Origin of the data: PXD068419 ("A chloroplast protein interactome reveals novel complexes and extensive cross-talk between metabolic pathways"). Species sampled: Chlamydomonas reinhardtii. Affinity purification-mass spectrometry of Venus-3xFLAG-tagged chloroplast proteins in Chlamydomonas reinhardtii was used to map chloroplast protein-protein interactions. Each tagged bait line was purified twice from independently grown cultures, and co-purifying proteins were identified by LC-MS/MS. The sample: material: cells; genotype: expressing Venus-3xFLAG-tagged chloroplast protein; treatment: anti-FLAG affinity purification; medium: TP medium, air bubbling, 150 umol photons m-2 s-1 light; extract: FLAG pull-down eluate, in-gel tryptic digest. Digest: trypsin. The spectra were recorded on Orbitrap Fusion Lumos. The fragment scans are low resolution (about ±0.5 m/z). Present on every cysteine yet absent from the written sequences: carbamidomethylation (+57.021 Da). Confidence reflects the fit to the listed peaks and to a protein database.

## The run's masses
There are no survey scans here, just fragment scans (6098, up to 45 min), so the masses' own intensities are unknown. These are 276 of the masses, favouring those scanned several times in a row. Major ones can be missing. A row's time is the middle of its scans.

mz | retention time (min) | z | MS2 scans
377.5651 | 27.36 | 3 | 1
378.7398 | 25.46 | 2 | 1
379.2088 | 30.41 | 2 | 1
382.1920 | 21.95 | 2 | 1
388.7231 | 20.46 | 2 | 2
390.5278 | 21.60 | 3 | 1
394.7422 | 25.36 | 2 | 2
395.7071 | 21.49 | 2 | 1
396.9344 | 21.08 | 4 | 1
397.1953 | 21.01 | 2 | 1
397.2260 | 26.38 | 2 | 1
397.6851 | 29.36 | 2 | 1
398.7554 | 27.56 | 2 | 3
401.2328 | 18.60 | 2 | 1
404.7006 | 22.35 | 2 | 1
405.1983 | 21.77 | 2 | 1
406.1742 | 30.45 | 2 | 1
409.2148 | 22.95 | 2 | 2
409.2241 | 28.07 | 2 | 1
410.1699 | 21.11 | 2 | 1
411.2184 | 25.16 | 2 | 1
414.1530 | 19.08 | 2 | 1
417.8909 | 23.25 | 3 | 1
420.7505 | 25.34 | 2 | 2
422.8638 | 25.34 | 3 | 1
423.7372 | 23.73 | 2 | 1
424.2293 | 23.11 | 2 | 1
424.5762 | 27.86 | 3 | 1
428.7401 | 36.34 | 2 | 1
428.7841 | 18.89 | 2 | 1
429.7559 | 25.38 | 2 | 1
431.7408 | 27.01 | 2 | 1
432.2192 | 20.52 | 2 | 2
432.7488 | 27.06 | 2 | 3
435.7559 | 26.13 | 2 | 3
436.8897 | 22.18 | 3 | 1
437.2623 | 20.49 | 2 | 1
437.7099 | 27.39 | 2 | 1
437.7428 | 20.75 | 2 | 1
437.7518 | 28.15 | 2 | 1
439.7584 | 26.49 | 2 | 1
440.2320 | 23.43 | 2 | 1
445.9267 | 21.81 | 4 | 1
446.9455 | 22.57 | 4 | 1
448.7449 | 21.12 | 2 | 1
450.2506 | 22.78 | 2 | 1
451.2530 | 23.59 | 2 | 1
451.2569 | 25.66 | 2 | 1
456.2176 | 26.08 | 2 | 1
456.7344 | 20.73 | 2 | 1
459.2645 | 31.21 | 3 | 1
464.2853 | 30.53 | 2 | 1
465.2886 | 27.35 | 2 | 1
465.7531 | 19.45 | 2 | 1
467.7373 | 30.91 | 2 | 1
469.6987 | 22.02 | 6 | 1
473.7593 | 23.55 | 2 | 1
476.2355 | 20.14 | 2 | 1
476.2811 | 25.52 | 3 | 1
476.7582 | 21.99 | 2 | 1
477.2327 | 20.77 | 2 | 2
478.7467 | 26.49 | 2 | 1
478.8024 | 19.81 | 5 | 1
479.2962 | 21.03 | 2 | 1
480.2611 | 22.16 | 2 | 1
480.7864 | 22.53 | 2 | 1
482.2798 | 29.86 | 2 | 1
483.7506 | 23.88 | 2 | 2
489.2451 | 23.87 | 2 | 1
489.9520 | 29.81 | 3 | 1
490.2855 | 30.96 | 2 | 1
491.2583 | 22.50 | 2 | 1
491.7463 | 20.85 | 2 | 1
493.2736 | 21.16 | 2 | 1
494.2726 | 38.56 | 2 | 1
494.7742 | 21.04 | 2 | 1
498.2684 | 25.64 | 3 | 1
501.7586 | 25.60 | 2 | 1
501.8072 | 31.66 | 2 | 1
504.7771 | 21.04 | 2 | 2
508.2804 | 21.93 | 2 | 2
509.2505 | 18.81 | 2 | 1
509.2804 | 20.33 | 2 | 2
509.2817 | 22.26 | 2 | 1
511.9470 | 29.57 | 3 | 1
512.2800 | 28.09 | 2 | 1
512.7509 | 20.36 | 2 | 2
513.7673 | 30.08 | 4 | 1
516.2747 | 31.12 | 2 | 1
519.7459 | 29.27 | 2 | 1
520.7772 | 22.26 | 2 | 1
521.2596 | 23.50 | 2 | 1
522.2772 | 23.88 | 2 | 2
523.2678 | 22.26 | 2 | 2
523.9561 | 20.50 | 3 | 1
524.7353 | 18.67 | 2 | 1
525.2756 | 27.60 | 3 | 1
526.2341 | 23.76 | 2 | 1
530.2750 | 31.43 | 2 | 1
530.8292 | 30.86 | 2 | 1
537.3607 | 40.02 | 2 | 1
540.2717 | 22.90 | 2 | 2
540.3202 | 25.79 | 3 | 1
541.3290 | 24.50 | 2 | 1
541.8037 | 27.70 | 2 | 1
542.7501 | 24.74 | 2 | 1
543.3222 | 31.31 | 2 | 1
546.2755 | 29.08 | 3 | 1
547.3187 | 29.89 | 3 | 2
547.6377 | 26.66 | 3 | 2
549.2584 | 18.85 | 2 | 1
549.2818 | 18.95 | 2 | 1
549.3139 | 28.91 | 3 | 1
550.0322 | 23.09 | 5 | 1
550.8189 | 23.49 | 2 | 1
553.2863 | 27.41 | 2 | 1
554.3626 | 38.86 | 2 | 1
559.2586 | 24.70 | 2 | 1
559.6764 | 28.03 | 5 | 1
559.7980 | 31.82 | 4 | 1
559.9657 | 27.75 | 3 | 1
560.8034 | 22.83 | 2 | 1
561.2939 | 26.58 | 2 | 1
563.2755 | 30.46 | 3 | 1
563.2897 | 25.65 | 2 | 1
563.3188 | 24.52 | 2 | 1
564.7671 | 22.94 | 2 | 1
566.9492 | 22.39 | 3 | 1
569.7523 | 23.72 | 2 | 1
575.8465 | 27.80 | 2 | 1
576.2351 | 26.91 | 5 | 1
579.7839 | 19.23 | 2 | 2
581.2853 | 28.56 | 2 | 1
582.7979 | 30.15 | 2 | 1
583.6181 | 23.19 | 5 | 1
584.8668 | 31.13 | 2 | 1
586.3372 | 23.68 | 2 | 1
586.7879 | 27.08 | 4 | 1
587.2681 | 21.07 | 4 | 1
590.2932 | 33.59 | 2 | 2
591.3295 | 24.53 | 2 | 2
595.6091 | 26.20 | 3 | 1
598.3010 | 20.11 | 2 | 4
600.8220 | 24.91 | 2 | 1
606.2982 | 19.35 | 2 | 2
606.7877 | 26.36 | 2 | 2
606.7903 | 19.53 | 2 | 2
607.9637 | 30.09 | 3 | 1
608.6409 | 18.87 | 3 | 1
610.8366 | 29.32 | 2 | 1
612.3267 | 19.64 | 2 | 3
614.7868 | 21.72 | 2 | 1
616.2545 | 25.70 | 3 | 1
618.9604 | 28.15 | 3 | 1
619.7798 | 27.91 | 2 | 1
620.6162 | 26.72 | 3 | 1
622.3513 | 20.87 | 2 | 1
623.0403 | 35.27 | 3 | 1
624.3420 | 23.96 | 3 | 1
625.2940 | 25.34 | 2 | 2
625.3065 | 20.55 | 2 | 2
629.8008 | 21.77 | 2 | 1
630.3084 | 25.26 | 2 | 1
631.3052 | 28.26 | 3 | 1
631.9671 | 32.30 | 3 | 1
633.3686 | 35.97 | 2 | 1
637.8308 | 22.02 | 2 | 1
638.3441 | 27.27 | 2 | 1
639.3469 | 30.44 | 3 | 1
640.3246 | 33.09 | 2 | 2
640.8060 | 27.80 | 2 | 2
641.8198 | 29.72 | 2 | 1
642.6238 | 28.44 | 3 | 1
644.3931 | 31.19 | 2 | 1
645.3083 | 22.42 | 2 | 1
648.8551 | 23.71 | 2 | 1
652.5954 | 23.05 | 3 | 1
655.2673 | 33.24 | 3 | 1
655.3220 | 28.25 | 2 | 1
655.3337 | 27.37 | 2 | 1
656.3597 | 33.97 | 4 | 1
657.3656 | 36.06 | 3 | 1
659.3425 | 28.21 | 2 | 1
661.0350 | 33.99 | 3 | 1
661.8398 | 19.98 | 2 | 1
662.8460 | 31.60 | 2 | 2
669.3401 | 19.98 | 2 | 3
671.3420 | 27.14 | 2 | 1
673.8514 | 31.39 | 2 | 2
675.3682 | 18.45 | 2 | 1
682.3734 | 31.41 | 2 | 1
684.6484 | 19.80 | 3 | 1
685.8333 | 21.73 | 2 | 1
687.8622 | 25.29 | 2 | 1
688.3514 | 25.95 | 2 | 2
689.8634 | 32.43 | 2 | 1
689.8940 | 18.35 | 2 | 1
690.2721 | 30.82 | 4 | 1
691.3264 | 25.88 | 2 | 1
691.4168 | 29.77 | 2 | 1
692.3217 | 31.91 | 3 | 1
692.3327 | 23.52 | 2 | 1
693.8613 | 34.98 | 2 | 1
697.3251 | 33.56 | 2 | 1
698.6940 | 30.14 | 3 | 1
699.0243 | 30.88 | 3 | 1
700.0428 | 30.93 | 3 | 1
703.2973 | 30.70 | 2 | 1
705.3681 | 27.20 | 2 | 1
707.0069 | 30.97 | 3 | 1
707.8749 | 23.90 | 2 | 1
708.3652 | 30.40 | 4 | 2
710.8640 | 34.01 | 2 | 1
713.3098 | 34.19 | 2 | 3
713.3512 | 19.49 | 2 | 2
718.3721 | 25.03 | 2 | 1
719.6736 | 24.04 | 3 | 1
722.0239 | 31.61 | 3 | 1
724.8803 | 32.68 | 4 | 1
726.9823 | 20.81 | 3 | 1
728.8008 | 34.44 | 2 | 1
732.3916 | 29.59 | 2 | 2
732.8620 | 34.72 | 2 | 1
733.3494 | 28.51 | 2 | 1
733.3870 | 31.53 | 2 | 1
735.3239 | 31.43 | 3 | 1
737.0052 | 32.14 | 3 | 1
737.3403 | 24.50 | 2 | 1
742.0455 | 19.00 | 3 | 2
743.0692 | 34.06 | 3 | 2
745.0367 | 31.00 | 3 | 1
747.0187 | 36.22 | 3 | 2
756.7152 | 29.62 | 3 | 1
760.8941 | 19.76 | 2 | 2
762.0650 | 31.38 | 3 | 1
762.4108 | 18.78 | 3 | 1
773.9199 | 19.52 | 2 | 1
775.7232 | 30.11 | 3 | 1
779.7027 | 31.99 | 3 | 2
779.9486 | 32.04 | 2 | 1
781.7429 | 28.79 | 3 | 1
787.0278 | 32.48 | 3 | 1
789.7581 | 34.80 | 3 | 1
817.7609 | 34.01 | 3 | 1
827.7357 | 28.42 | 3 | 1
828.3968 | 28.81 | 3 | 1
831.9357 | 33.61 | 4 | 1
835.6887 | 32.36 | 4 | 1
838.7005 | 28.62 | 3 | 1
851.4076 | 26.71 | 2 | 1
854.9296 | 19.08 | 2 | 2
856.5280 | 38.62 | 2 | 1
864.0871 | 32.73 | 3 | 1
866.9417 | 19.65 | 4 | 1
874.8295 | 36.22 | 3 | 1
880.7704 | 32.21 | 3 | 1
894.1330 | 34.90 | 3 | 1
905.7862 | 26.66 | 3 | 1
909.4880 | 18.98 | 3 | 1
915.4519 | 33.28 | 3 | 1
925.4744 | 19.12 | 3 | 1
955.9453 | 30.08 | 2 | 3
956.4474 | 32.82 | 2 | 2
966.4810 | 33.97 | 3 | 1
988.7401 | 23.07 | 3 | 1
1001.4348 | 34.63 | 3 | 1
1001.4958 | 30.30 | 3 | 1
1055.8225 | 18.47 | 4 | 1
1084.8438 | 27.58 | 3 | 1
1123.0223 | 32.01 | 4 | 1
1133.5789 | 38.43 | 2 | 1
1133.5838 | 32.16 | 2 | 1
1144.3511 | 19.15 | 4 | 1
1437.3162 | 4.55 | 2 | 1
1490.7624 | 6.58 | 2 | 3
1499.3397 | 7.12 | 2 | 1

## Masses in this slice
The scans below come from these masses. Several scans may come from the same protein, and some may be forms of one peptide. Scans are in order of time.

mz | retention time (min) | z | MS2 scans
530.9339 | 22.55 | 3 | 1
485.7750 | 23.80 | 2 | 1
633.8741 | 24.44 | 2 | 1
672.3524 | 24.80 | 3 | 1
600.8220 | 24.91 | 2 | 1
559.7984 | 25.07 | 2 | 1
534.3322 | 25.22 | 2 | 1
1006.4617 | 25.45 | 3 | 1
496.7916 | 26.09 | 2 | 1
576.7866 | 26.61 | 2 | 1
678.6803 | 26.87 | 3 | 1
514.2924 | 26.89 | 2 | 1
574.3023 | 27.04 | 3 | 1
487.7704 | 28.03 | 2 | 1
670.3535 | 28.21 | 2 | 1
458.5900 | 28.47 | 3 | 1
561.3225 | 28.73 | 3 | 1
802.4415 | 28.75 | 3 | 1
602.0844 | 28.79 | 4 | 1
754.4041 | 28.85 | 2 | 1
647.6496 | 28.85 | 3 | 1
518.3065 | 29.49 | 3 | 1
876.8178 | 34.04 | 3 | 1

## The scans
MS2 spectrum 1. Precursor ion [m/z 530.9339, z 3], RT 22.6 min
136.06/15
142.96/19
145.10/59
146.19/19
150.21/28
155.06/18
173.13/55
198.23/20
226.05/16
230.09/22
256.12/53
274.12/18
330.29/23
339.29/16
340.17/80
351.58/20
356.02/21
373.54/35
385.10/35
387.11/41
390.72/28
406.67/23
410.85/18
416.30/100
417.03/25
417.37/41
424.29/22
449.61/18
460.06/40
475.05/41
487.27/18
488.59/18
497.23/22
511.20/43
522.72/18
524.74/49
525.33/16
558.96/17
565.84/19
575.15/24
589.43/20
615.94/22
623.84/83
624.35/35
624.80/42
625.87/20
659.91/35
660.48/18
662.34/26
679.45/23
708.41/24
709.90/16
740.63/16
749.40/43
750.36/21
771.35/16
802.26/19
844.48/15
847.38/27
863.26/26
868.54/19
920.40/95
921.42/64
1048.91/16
Interpretation: TATAPTKGNCDSIVR (0.99)
From: Uncharacterized protein (CHLRE_18g750047v5, A0A2K3CNK7)
Ion assignments: 145.10 a2, 155.06 b2-H2O, 173.13 b2, 256.12 y2-H2O or b3-H2O, 274.12 y2 or b3, 387.11 y3, 416.30 y11³⁺, 424.29 b5-H2O, 524.74 y9²⁺, 575.15 y10²⁺, 589.43 y5, 623.84 y11²⁺, 709.90 y13²⁺, 749.40 y6, 750.36 y6 M+1, 863.26 y7, 920.40 y8, 921.42 y8 M+1

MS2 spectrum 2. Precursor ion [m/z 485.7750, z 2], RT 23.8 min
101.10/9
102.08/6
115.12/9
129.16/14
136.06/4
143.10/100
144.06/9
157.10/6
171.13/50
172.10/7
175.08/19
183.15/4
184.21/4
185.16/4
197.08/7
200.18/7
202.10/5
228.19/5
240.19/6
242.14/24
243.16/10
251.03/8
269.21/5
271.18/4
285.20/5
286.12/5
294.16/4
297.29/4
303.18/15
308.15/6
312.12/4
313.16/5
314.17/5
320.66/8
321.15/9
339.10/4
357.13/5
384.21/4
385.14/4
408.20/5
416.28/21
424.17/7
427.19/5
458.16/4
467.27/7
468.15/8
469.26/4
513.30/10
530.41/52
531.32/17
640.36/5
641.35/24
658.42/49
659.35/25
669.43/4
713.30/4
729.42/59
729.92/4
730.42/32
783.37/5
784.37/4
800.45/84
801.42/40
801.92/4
Interpretation: GLAAQNLQR (0.99)
From: Histone deacetylase interacting domain-containing protein (CHLRE_03g180800v5, A0A2K3DXQ9)
Ion assignments: 143.10 a2, 157.10 y1-H2O, 171.13 b2, 175.08 y1, 242.14 b3, 286.12 y2-NH3, 303.18 y2, 313.16 b4, 416.28 y3, 424.17 b5-NH3, 513.30 y4-NH3, 530.41 y4, 531.32 y4 M+1, 641.35 y5-NH3, 658.42 y5, 659.35 y5 M+1, 729.42 y6, 800.45 y7, 801.42 y7 M+1

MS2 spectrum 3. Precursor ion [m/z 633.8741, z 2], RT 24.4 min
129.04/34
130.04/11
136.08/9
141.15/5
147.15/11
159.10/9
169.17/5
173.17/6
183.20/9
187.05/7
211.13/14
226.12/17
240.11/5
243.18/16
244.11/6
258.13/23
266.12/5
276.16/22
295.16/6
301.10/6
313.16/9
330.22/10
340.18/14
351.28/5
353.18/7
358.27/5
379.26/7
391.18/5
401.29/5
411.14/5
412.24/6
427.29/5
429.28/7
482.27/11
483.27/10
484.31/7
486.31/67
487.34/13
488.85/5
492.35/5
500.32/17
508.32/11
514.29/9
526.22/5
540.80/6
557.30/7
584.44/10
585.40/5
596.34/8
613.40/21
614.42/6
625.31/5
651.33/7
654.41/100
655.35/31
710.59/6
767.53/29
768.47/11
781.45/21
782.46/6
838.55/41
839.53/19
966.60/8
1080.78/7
Interpretation: GGKGGAKPGGAKPGK (0.85)
From: Flagellar associated protein (CHLRE_12g518050v5, A0A2K3D3W4)
Ion assignments: 129.04 y1-H2O, 147.15 y1, 187.05 y2-NH3, 226.12 b3-NH3, 243.18 b3, 301.10 y3, 340.18 b5-NH3, 411.14 b6-NH3, 412.24 y4-NH3, 429.28 y4, 482.27 y5-H2O, 500.32 y5, 557.30 y6, 596.34 y7-H2O, 767.53 b10, 768.47 b10 M+1, 838.55 b11, 839.53 y9, 966.60 b12

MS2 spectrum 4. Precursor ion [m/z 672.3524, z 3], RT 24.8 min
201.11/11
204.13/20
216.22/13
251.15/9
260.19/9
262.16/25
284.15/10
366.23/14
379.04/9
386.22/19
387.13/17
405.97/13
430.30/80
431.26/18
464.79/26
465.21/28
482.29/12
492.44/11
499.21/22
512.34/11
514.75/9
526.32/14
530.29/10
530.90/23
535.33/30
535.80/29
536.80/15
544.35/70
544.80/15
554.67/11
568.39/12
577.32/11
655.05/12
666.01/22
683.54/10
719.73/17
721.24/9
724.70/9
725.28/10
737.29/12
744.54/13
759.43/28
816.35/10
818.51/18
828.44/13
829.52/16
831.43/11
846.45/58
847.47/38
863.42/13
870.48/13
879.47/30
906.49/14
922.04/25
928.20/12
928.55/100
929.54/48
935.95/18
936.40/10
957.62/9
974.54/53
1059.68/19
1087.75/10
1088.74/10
Interpretation: RTEGIDSSKIPSSNIPEGK (0.99)
From: DNA-directed RNA polymerase subunit beta'' (rpoC2, Q7PCJ6)
Ion assignments: 204.13 y2, 430.30 y4, 431.26 y4 M+1, 464.79 y9²⁺, 526.32 y5-NH3, 544.35 b10²⁺, 744.54 y7, 759.43 b7, 828.44 b8-H2O, 831.43 y8, 846.45 b8, 847.47 b8 M+1, 879.47 y17²⁺, 906.49 b17²⁺, 928.55 y9, 929.54 y9 M+1, 974.54 b9

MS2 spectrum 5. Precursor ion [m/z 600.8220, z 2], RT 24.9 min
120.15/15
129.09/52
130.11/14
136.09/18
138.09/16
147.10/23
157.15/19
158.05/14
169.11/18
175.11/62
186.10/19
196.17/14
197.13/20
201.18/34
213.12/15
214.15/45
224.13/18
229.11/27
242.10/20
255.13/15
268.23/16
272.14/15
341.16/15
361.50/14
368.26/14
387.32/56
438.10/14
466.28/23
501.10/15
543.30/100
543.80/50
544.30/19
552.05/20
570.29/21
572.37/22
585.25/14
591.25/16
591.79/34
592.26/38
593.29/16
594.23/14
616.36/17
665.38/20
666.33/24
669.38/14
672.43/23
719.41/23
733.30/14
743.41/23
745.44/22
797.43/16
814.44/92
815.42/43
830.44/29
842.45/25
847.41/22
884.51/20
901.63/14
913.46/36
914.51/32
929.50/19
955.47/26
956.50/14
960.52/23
Interpretation: DLAREGGDVIR (0.90)
Ion assignments: 157.15 y1-H2O, 175.11 y1, 201.18 a2, 229.11 b2, 272.14 a3, 387.32 y3, 543.30 y10²⁺, 585.25 b5, 592.26 prec-H2O²⁺, 616.36 y6, 745.44 y7, 797.43 b8-NH3, 814.44 b8, 815.42 b8 M+1, 884.51 y8-NH3, 901.63 y8, 913.46 b9, 955.47 y9-NH3, 956.50 y9-NH3 M+1

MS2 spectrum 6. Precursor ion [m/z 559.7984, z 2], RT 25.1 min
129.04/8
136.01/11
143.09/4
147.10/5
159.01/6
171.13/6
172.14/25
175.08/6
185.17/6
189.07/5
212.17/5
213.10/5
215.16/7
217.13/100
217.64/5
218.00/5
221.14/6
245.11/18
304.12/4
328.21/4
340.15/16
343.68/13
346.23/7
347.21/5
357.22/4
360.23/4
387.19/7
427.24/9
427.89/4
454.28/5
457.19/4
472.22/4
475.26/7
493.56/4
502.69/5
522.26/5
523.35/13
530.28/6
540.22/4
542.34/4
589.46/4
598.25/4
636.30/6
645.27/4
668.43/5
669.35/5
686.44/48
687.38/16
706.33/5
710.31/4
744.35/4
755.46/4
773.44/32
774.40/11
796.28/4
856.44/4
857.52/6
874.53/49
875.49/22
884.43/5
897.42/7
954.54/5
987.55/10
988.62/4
Interpretation: MLTSPNQSLK (0.99)
From: DNA-directed RNA polymerase (rpoA, A0A218N9C3)
Ion assignments: 147.10 y1, 217.13 a2, 245.11 b2, 328.21 b3-H2O, 343.68 y6²⁺, 346.23 b3, 347.21 y3, 475.26 y4, 530.28 b5, 668.43 y6-H2O, 686.44 y6, 687.38 y6 M+1, 744.35 a7, 773.44 y7, 774.40 y7 M+1, 856.44 y8-H2O, 857.52 y8-NH3, 874.53 y8, 875.49 y8 M+1, 954.54 b9-H2O, 987.55 y9, 988.62 y9 M+1

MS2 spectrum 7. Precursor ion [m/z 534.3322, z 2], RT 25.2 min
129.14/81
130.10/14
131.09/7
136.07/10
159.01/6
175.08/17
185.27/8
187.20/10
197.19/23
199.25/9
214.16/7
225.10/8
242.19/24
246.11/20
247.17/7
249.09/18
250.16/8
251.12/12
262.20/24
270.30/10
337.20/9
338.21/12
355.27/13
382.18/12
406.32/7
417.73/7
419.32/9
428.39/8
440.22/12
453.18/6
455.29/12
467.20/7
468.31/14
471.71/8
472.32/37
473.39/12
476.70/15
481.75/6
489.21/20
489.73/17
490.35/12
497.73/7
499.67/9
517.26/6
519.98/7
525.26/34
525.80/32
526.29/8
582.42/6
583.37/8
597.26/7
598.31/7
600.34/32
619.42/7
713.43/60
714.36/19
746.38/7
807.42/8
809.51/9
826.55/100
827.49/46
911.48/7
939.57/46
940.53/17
Interpretation: KLLIQPEAR (0.99)
From: Splicing factor 3B subunit 3 (CHLRE_08g372800v5, A0A2K3DHC5)
Ion assignments: 175.08 y1, 214.16 a2, 225.10 b2-NH3, 242.19 b2, 246.11 y2, 337.20 b3-H2O, 338.21 b3-NH3, 355.27 b3, 468.31 b4, 472.32 y4, 473.39 y4 M+1, 525.26 prec-H2O²⁺, 582.42 y5-H2O, 600.34 y5, 713.43 y6, 714.36 y6 M+1, 826.55 y7, 827.49 y7 M+1, 939.57 y8, 940.53 y8 M+1

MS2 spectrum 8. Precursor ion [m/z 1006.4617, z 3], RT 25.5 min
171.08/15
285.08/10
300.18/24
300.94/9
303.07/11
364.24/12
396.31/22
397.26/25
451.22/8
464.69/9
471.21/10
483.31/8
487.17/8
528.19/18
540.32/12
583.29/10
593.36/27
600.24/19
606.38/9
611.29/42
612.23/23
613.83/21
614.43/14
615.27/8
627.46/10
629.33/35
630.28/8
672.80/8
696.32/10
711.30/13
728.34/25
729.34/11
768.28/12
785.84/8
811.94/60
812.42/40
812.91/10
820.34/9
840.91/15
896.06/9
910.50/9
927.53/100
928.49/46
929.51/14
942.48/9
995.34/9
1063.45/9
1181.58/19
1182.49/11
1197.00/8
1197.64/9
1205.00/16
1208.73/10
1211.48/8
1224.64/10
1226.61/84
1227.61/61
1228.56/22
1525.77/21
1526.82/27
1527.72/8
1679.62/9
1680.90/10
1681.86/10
Interpretation: none found

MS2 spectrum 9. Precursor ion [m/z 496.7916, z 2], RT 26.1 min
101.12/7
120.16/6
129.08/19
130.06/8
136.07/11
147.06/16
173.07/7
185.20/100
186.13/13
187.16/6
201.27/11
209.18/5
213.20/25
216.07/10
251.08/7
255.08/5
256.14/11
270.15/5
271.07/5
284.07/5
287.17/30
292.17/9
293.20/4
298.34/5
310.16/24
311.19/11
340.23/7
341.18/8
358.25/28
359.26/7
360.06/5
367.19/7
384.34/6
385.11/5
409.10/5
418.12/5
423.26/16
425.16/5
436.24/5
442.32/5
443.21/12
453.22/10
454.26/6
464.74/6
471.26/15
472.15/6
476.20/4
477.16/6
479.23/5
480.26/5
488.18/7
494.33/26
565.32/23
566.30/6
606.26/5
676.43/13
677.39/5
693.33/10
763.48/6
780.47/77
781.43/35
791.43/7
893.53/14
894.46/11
Interpretation: VLSQAALYK (0.99)
From: DNA-directed RNA polymerase subunit beta'' (rpoC2, Q7PCJ6)
Ion assignments: 129.08 y1-H2O, 136.07 imm Y, 147.06 y1, 185.20 a2, 213.20 b2, 292.17 y2-H2O, 310.16 y2, 423.26 y3, 471.26 a5, 494.33 y4, 565.32 y5, 566.30 y5 M+1, 676.43 y6-NH3, 677.39 y6-NH3 M+1, 693.33 y6, 763.48 y7-NH3, 780.47 y7, 781.43 y7 M+1, 893.53 y8

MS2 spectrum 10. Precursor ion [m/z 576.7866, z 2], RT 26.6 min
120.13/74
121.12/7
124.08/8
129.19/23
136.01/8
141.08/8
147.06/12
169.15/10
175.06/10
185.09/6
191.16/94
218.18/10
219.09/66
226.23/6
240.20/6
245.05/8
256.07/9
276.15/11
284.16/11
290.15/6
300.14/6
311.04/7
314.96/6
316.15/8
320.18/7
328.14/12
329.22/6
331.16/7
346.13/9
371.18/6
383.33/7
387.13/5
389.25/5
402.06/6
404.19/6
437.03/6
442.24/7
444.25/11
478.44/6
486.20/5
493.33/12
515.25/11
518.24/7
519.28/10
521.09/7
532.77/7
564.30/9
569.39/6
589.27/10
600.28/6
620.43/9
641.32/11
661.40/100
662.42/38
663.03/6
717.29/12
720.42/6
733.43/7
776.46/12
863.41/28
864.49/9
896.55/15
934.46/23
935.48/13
Interpretation: AFASDPAFQAK (0.99)
From: Alpha-1,4 glucan phosphorylase (PHOA, Q2VA40)
Ion assignments: 120.13 imm F, 129.19 y1-H2O, 147.06 y1, 191.16 a2, 218.18 y2, 219.09 b2, 290.15 b3, 328.14 y3-H2O, 331.16 y6²⁺, 346.13 y3, 493.33 y4, 564.30 y5, 589.27 b6, 661.40 y6, 662.42 y6 M+1, 776.46 y7, 863.41 y8, 864.49 y8 M+1, 934.46 y9, 935.48 b9

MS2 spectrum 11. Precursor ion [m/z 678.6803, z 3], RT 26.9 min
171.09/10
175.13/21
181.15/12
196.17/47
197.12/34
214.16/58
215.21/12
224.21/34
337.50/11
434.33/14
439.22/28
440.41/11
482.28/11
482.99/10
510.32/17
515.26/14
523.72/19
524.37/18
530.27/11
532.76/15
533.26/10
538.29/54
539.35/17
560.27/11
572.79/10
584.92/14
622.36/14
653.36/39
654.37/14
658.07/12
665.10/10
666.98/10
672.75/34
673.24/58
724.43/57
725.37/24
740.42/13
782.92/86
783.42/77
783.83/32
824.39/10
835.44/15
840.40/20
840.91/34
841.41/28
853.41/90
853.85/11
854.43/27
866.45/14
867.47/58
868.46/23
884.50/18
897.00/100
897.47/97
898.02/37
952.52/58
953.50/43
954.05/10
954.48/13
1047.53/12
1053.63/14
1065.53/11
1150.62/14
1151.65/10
Interpretation: QIIDSRGNPTVEADVYTR (0.99)
From: phosphopyruvate hydratase (CHLRE_12g513200v5, A8JH98)
Ion assignments: 175.13 y1, 214.16 a2, 439.22 y3, 440.41 y3 M+1, 482.28 b9-H2O²⁺, 532.76 b10-H2O²⁺, 538.29 y4, 539.35 y4 M+1, 653.36 y5, 654.37 y5 M+1, 672.75 prec-H2O³⁺, 724.43 y6, 725.37 y6 M+1, 782.92 y14²⁺, 835.44 y7-H2O, 840.40 y15²⁺, 853.41 y7, 866.45 b8-H2O, 867.47 b8-NH3, 868.46 b8-NH3 M+1, 884.50 b8, 897.00 y16²⁺, 952.52 y8, 1053.63 y9, 1150.62 y10, 1151.65 y10 M+1

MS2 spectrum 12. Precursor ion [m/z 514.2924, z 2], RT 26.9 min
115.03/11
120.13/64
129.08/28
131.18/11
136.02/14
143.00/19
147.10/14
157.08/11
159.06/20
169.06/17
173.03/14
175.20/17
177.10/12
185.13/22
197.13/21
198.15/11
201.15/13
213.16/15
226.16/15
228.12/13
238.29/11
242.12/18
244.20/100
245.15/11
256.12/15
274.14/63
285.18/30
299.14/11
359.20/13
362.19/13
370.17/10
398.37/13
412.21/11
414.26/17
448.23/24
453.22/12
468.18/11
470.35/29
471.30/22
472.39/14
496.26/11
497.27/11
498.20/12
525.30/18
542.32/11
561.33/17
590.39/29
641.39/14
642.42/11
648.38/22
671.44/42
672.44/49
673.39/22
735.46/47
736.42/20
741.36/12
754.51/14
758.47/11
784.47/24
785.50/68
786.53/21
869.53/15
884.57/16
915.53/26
Interpretation: TGDIVQGIPK (0.99)
From: DNA-directed RNA polymerase subunit beta'' (rpoC2, Q7PCJ6)
Ion assignments: 131.18 a2, 147.10 y1, 159.06 b2, 226.16 y2-H2O, 244.20 y2, 256.12 b3-H2O, 274.14 b3, 359.20 a4, 414.26 y4, 468.18 b5-H2O, 525.30 y5-NH3, 542.32 y5, 641.39 y6, 671.44 b7, 754.51 y7, 784.47 b8, 869.53 y8

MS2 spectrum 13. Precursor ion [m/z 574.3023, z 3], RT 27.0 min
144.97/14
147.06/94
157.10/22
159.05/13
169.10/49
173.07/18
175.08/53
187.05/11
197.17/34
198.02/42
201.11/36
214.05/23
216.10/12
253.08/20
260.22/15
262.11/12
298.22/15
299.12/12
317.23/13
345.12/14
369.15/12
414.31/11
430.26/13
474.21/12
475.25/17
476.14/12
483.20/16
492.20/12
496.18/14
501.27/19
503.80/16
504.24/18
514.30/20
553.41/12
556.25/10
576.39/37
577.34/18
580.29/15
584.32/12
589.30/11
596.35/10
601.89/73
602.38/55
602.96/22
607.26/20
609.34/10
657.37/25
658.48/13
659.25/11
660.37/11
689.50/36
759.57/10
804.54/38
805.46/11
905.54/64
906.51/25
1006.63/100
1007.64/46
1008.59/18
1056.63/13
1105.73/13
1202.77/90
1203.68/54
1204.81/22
Interpretation: SSGSAEPVTTDITSKLK (0.99)
From: Alpha-1,4 glucan phosphorylase (PHOA, Q2VA40)
Ion assignments: 147.06 y1 or a2, 157.10 b2-H2O, 175.08 b2, 214.05 b3-H2O, 260.22 y2, 475.25 y4, 501.27 b6-H2O, 503.80 y9²⁺, 553.41 y10²⁺, 576.39 y5, 577.34 y5 M+1, 601.89 y11²⁺, 689.50 y6, 804.54 y7, 805.46 y7 M+1, 905.54 y8, 906.51 y8 M+1, 1006.63 y9, 1007.64 y9 M+1, 1105.73 y10, 1202.77 y11, 1203.68 y11 M+1

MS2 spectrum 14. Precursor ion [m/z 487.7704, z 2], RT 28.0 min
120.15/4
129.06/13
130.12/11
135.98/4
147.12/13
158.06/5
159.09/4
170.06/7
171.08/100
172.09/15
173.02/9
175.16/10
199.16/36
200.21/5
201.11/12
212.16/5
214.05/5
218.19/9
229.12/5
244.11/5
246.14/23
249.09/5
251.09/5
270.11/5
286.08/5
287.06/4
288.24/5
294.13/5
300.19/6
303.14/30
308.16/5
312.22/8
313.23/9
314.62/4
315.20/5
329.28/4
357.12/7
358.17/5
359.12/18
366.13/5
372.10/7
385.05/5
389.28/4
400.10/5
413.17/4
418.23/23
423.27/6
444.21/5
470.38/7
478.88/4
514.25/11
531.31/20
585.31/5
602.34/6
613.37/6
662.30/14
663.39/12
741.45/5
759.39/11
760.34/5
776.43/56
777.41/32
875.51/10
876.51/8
Interpretation: VVNMLDGVK (0.99)
From: Large ribosomal subunit protein uL6 alpha-beta domain-containing protein (CHLRE_12g494050v5, A8JDP4)
Ion assignments: 129.06 y1-H2O, 147.12 y1, 171.08 a2, 199.16 b2, 229.12 y2-NH3, 246.14 y2, 303.14 y3, 313.23 b3, 418.23 y4, 444.21 b4, 514.25 y5-NH3, 531.31 y5, 662.30 y6, 759.39 y7-NH3, 760.34 y7-NH3 M+1, 776.43 y7, 777.41 y7 M+1, 875.51 y8

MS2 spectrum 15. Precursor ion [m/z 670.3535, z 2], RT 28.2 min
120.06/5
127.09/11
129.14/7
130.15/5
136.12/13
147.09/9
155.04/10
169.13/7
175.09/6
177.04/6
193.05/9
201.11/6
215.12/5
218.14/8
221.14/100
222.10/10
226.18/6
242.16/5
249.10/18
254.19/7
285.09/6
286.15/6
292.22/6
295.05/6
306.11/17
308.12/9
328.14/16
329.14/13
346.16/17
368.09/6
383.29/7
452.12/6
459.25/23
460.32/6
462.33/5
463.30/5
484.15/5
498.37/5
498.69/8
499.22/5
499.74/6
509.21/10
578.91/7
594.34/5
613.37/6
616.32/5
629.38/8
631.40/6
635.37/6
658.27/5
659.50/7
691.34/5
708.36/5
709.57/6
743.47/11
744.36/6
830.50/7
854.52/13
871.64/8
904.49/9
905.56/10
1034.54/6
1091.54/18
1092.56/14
Interpretation: TFGYQNGIIQAK (0.99)
From: DNA-directed RNA polymerase subunit beta'' (rpoC2, Q7PCJ6)
Ion assignments: 120.06 imm F, 129.14 y1-H2O, 136.12 imm Y, 147.09 y1, 201.11 y2-NH3, 218.14 y2, 221.14 a2, 249.10 b2, 306.11 b3, 328.14 y3-H2O, 346.16 y3, 459.25 y4, 460.32 y4 M+1, 629.38 y6, 743.47 y7, 744.36 y7 M+1, 854.52 y8-NH3, 871.64 y8, 1034.54 y9, 1091.54 y10, 1092.56 y10 M+1

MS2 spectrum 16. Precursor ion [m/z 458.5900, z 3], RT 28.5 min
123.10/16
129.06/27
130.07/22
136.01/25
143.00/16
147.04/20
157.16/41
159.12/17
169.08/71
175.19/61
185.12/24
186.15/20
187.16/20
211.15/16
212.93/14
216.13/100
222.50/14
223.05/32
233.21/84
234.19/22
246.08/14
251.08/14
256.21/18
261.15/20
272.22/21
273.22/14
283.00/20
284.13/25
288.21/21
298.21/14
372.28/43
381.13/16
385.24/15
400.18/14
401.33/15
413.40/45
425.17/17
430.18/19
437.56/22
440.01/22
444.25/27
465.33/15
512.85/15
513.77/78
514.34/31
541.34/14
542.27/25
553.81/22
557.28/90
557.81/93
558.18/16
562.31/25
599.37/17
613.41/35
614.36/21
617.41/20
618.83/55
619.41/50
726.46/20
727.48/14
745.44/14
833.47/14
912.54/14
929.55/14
Interpretation: M[Oxidation]ISPSVLADRLR (0.99)
From: 40S ribosomal protein S25 (CHLRE_08g382500v5, A8IZ36)
Ion assignments: 157.16 y1-H2O, 175.19 y1, 233.21 a2, 261.15 b2, 288.21 y2, 372.28 y6²⁺ or y10³⁺, 444.25 y3, 465.33 y8²⁺, 513.77 y9²⁺, 541.34 y4-H2O, 542.27 y4-NH3, 557.81 y10²⁺, 929.55 y8

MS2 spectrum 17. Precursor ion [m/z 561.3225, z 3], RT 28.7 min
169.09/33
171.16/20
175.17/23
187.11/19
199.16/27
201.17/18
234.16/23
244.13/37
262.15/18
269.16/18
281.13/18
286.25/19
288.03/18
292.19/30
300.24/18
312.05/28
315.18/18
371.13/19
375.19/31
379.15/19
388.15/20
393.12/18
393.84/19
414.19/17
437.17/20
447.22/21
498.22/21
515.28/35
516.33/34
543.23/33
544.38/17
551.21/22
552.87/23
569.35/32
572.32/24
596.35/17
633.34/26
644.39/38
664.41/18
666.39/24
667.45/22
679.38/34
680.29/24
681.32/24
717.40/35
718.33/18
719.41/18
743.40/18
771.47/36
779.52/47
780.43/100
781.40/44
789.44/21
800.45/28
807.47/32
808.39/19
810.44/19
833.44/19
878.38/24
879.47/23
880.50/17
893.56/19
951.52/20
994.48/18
Interpretation: YKTPVVTLTYQQLK (0.99)
From: DNA-directed RNA polymerase subunit beta'' (rpoC2, Q7PCJ6)
Ion assignments: 292.19 b2, 375.19 b3-H2O, 388.15 y3, 393.12 b3, 447.22 y7²⁺, 498.22 y4-H2O or y8²⁺, 572.32 b5-NH3, 679.38 y5, 780.43 y6, 781.40 y6 M+1, 789.44 b7, 893.56 y7, 994.48 y8

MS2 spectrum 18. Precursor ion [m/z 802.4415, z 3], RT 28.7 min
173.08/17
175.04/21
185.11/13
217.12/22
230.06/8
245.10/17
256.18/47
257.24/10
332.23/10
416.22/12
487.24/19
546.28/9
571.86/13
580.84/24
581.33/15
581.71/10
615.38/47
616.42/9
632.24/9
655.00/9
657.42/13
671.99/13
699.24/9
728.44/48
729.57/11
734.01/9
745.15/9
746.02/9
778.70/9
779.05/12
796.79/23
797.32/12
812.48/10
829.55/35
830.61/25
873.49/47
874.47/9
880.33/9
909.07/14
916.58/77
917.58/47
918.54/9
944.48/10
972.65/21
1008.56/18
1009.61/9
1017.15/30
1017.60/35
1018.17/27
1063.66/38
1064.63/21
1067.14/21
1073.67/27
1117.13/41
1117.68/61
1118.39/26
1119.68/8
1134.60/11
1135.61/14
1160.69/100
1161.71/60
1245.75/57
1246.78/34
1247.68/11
Interpretation: ATTVSELRGTTKPFSTLQAAVAR (0.99)
From: Dihydrolipoamide acetyltransferase component of pyruvate dehydrogenase complex (CHLRE_03g158900v5, A0A2K3DW88)
Ion assignments: 173.08 b2, 175.04 y1, 256.18 b3-H2O, 416.22 y4, 487.24 y5, 580.84 y11²⁺, 615.38 y6, 616.42 y6 M+1, 671.99 b13²⁺, 728.44 y7, 729.57 y7 M+1, 779.05 y22³⁺, 796.79 prec-H2O³⁺, 812.48 y8-NH3, 829.55 y8, 909.07 y17²⁺, 916.58 y9, 917.58 y9 M+1, 1017.15 y19²⁺, 1063.66 y10, 1064.63 y10 M+1, 1117.13 y21²⁺, 1117.68 b11, 1160.69 y11, 1161.71 y11 M+1, 1245.75 b12, 1246.78 b12 M+1

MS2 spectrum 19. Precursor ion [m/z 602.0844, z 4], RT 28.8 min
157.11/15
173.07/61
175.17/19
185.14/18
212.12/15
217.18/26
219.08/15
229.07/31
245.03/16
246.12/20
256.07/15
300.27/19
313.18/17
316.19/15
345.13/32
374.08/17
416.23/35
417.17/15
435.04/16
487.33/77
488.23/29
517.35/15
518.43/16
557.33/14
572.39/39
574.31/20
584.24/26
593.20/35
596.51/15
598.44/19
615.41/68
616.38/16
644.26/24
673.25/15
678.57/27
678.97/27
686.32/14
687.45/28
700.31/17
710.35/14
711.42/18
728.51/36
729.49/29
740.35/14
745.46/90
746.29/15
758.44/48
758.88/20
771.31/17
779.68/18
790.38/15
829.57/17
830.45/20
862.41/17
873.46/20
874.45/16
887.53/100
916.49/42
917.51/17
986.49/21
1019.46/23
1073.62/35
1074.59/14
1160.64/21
The same neutral mass as scan 18, in a different charge state and at about the same time. Shared peaks include that scan's y1, y4, y5, y6, y7, y8, y9 and y11.
Interpretation: ATTVSELRGTTKPFSTLQAAVAR (0.99)
From: Dihydrolipoamide acetyltransferase component of pyruvate dehydrogenase complex (CHLRE_03g158900v5, A0A2K3DW88)
Ion assignments: 157.11 y1-H2O, 173.07 b2, 175.17 y1, 229.07 y2-NH3, 246.12 y2, 256.07 b3-H2O, 345.13 y3, 416.23 y4, 487.33 y5, 488.23 y5 M+1, 615.41 y6, 616.38 y6 M+1, 711.42 y7-NH3 or y20³⁺, 728.51 y7, 745.46 b14²⁺, 829.57 y8, 830.45 a8 or b16-H2O²⁺, 916.49 y9, 917.51 y9 M+1, 986.49 b19-H2O²⁺, 1160.64 y11

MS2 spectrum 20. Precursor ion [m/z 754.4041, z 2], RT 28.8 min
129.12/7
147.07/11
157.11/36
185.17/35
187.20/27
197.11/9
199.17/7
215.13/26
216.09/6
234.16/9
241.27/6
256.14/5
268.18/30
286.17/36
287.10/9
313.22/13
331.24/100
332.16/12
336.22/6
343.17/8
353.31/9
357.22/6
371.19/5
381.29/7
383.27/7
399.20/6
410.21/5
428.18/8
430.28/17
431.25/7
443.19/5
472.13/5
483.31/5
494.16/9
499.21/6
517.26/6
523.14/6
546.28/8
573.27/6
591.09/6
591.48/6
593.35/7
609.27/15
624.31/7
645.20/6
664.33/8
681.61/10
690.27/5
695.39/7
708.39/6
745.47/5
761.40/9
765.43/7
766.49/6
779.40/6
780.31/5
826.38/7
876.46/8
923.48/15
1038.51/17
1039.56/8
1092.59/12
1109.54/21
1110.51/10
Interpretation: ALTLADGTTAYVPSK (0.99)
From: Uncharacterized protein (CHLRE_18g750047v5, A0A2K3CNK7)
Ion assignments: 129.12 y1-H2O, 147.07 y1, 157.11 a2, 185.17 b2, 234.16 y2, 268.18 b3-H2O, 286.17 b3, 313.22 y3-H2O, 331.24 y3, 371.19 a4, 381.29 b4-H2O, 383.27 y7²⁺, 399.20 b4, 430.28 y4, 546.28 y11-H2O²⁺, 593.35 y5, 624.31 b7-H2O, 664.33 y6, 745.47 prec-H2O²⁺, 765.43 y7, 826.38 b9-H2O, 923.48 y9, 1038.51 y10, 1039.56 y10 M+1, 1092.59 y11-NH3, 1109.54 y11, 1110.51 y11 M+1

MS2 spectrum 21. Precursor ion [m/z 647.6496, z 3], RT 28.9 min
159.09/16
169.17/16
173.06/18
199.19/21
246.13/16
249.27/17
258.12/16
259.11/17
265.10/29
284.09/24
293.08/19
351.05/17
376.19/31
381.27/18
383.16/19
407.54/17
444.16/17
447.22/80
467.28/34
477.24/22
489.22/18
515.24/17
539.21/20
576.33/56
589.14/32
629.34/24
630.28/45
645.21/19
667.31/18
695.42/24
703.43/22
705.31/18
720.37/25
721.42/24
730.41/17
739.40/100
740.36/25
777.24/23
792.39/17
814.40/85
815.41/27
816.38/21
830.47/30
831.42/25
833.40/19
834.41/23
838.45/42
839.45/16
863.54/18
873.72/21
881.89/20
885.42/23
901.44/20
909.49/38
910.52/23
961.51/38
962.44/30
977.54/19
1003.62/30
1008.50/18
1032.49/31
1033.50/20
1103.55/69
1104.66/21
Interpretation: ALGRGDEDFAAVYEATQK (0.99)
From: Uncharacterized protein (CHLRE_11g467617v5, A0A2K3D7G8)
Ion assignments: 258.12 y2-NH3, 376.19 y3, 381.27 b4-NH3, 447.22 y4, 576.33 y5, 739.40 y6, 740.36 y6 M+1, 814.40 b8, 815.41 b8 M+1, 838.45 y7, 839.45 y7 M+1, 909.49 y8, 910.52 y8 M+1, 961.51 b9, 962.44 b9 M+1, 1032.49 b10, 1033.50 b10 M+1, 1103.55 b11, 1104.66 b11 M+1

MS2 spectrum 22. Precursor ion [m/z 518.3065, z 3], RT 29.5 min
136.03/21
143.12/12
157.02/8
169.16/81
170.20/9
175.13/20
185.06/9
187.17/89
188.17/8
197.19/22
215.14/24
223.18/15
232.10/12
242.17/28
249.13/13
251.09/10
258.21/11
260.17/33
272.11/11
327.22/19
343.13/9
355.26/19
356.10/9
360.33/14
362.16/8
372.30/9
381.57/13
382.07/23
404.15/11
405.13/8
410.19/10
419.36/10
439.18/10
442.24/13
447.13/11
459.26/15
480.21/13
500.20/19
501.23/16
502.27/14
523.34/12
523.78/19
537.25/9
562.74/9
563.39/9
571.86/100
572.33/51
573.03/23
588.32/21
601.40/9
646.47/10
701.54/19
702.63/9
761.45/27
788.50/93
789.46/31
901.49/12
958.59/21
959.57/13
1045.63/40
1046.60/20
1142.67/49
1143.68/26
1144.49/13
Interpretation: TLPVPSGISIEVKGR (0.99)
From: Large ribosomal subunit protein uL6 alpha-beta domain-containing protein (CHLRE_12g494050v5, A8JDP4)
Ion assignments: 175.13 y1, 187.17 a2, 197.19 b2-H2O, 215.14 b2, 232.10 y2, 360.33 y3, 459.26 y4, 523.78 y10²⁺, 571.86 y11²⁺, 588.32 y5, 701.54 y6, 702.63 y6 M+1, 788.50 y7, 789.46 y7 M+1, 901.49 y8, 958.59 y9, 959.57 y9 M+1, 1045.63 y10, 1046.60 y10 M+1, 1142.67 y11, 1143.68 y11 M+1

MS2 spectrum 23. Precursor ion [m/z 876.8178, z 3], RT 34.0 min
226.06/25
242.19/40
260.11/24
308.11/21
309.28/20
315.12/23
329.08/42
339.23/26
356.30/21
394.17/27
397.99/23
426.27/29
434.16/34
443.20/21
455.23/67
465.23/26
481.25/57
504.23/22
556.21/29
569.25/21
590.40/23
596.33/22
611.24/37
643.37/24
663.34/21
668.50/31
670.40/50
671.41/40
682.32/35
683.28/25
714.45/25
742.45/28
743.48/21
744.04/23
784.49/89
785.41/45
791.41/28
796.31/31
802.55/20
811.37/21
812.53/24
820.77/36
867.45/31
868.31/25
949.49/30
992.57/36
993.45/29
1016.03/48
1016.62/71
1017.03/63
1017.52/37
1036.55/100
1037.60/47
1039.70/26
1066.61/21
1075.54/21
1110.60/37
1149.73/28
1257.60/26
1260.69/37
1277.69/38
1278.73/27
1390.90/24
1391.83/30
Interpretation: NKLSNLNPTQQLQLSNSLLEFVK (0.99)
From: DNA-directed RNA polymerase subunit beta'' (rpoC2, Q7PCJ6)
Ion assignments: 226.06 b2-NH3, 339.23 b3-NH3, 356.30 b3, 426.27 b4-NH3, 443.20 b4, 504.23 y4-H2O, 670.40 b6, 784.49 b7, 785.41 b7 M+1, 949.49 y8, 1036.55 y9, 1037.60 y9 M+1, 1110.60 b10, 1149.73 y10, 1257.60 y22²⁺, 1277.69 y11, 1278.73 y11 M+1, 1390.90 y12

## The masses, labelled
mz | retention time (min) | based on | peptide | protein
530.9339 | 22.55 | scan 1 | TATAPTKGNCDSIVR | Uncharacterized protein (A0A2K3CNK7)
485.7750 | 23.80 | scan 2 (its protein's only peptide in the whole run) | GLAAQNLQR | Histone deacetylase interacting domain-containing protein (A0A2K3DXQ9) (rests on one peptide)
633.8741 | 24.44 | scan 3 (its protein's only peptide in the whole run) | GGKGGAKPGGAKPGK | Flagellar associated protein (A0A2K3D3W4) (rests on one peptide)
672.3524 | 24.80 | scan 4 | RTEGIDSSKIPSSNIPEGK | rpoC2
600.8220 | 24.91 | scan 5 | DLAREGGDVIR | -
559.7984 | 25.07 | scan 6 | MLTSPNQSLK | rpoA
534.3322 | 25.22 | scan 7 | KLLIQPEAR | Splicing factor 3B subunit 3 (A0A2K3DHC5)
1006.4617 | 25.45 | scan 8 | unassigned | -
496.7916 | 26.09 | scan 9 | VLSQAALYK | rpoC2
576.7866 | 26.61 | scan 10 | AFASDPAFQAK | PHOA
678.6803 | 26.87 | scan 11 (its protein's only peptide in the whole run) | QIIDSRGNPTVEADVYTR | phosphopyruvate hydratase (A8JH98) (rests on one peptide)
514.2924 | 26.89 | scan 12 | TGDIVQGIPK | rpoC2
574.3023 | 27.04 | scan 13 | SSGSAEPVTTDITSKLK | PHOA
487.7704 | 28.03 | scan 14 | VVNMLDGVK | Large ribosomal subunit protein uL6 alpha-beta domain-containing protein (A8JDP4)
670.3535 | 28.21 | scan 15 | TFGYQNGIIQAK | rpoC2
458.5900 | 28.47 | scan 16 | M[Oxidation]ISPSVLADRLR | 40S ribosomal protein S25 (A8IZ36)
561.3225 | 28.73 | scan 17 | YKTPVVTLTYQQLK | rpoC2
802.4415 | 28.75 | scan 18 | ATTVSELRGTTKPFSTLQAAVAR | Dihydrolipoamide acetyltransferase component of pyruvate dehydrogenase complex (A0A2K3DW88)
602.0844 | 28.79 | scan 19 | ATTVSELRGTTKPFSTLQAAVAR | Dihydrolipoamide acetyltransferase component of pyruvate dehydrogenase complex (A0A2K3DW88)
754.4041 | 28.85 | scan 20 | ALTLADGTTAYVPSK | Uncharacterized protein (A0A2K3CNK7)
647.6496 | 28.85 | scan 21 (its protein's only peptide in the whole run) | ALGRGDEDFAAVYEATQK | Uncharacterized protein (A0A2K3D7G8) (rests on one peptide)
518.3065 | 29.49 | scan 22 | TLPVPSGISIEVKGR | Large ribosomal subunit protein uL6 alpha-beta domain-containing protein (A8JDP4)
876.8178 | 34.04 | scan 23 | NKLSNLNPTQQLQLSNSLLEFVK | rpoC2

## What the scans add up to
- Scans 1 and 20: 2 peptides of Uncharacterized protein (CHLRE_18g750047v5, A0A2K3CNK7). These scans cover residues 3023-3037 and 3991-4005 of its 4534 residues.
- Scans 4, 9, 12, 15, 17 and 23: 6 peptides of DNA-directed RNA polymerase subunit beta'' (rpoC2, Q7PCJ6). These scans cover residues 1706-1728, 2332-2343, 2657-2680, 2924-2942 and 3082-3090 of its 3120 residues.
- Scans 10 and 13: 2 peptides of Alpha-1,4 glucan phosphorylase (PHOA, Q2VA40). These scans cover residues 50-66 and 559-569 of its 872 residues.
- Scans 14 and 22: 2 peptides of Large ribosomal subunit protein uL6 alpha-beta domain-containing protein (CHLRE_12g494050v5, A8JDP4). These scans cover residues 9-23 and 126-134 of its 191 residues.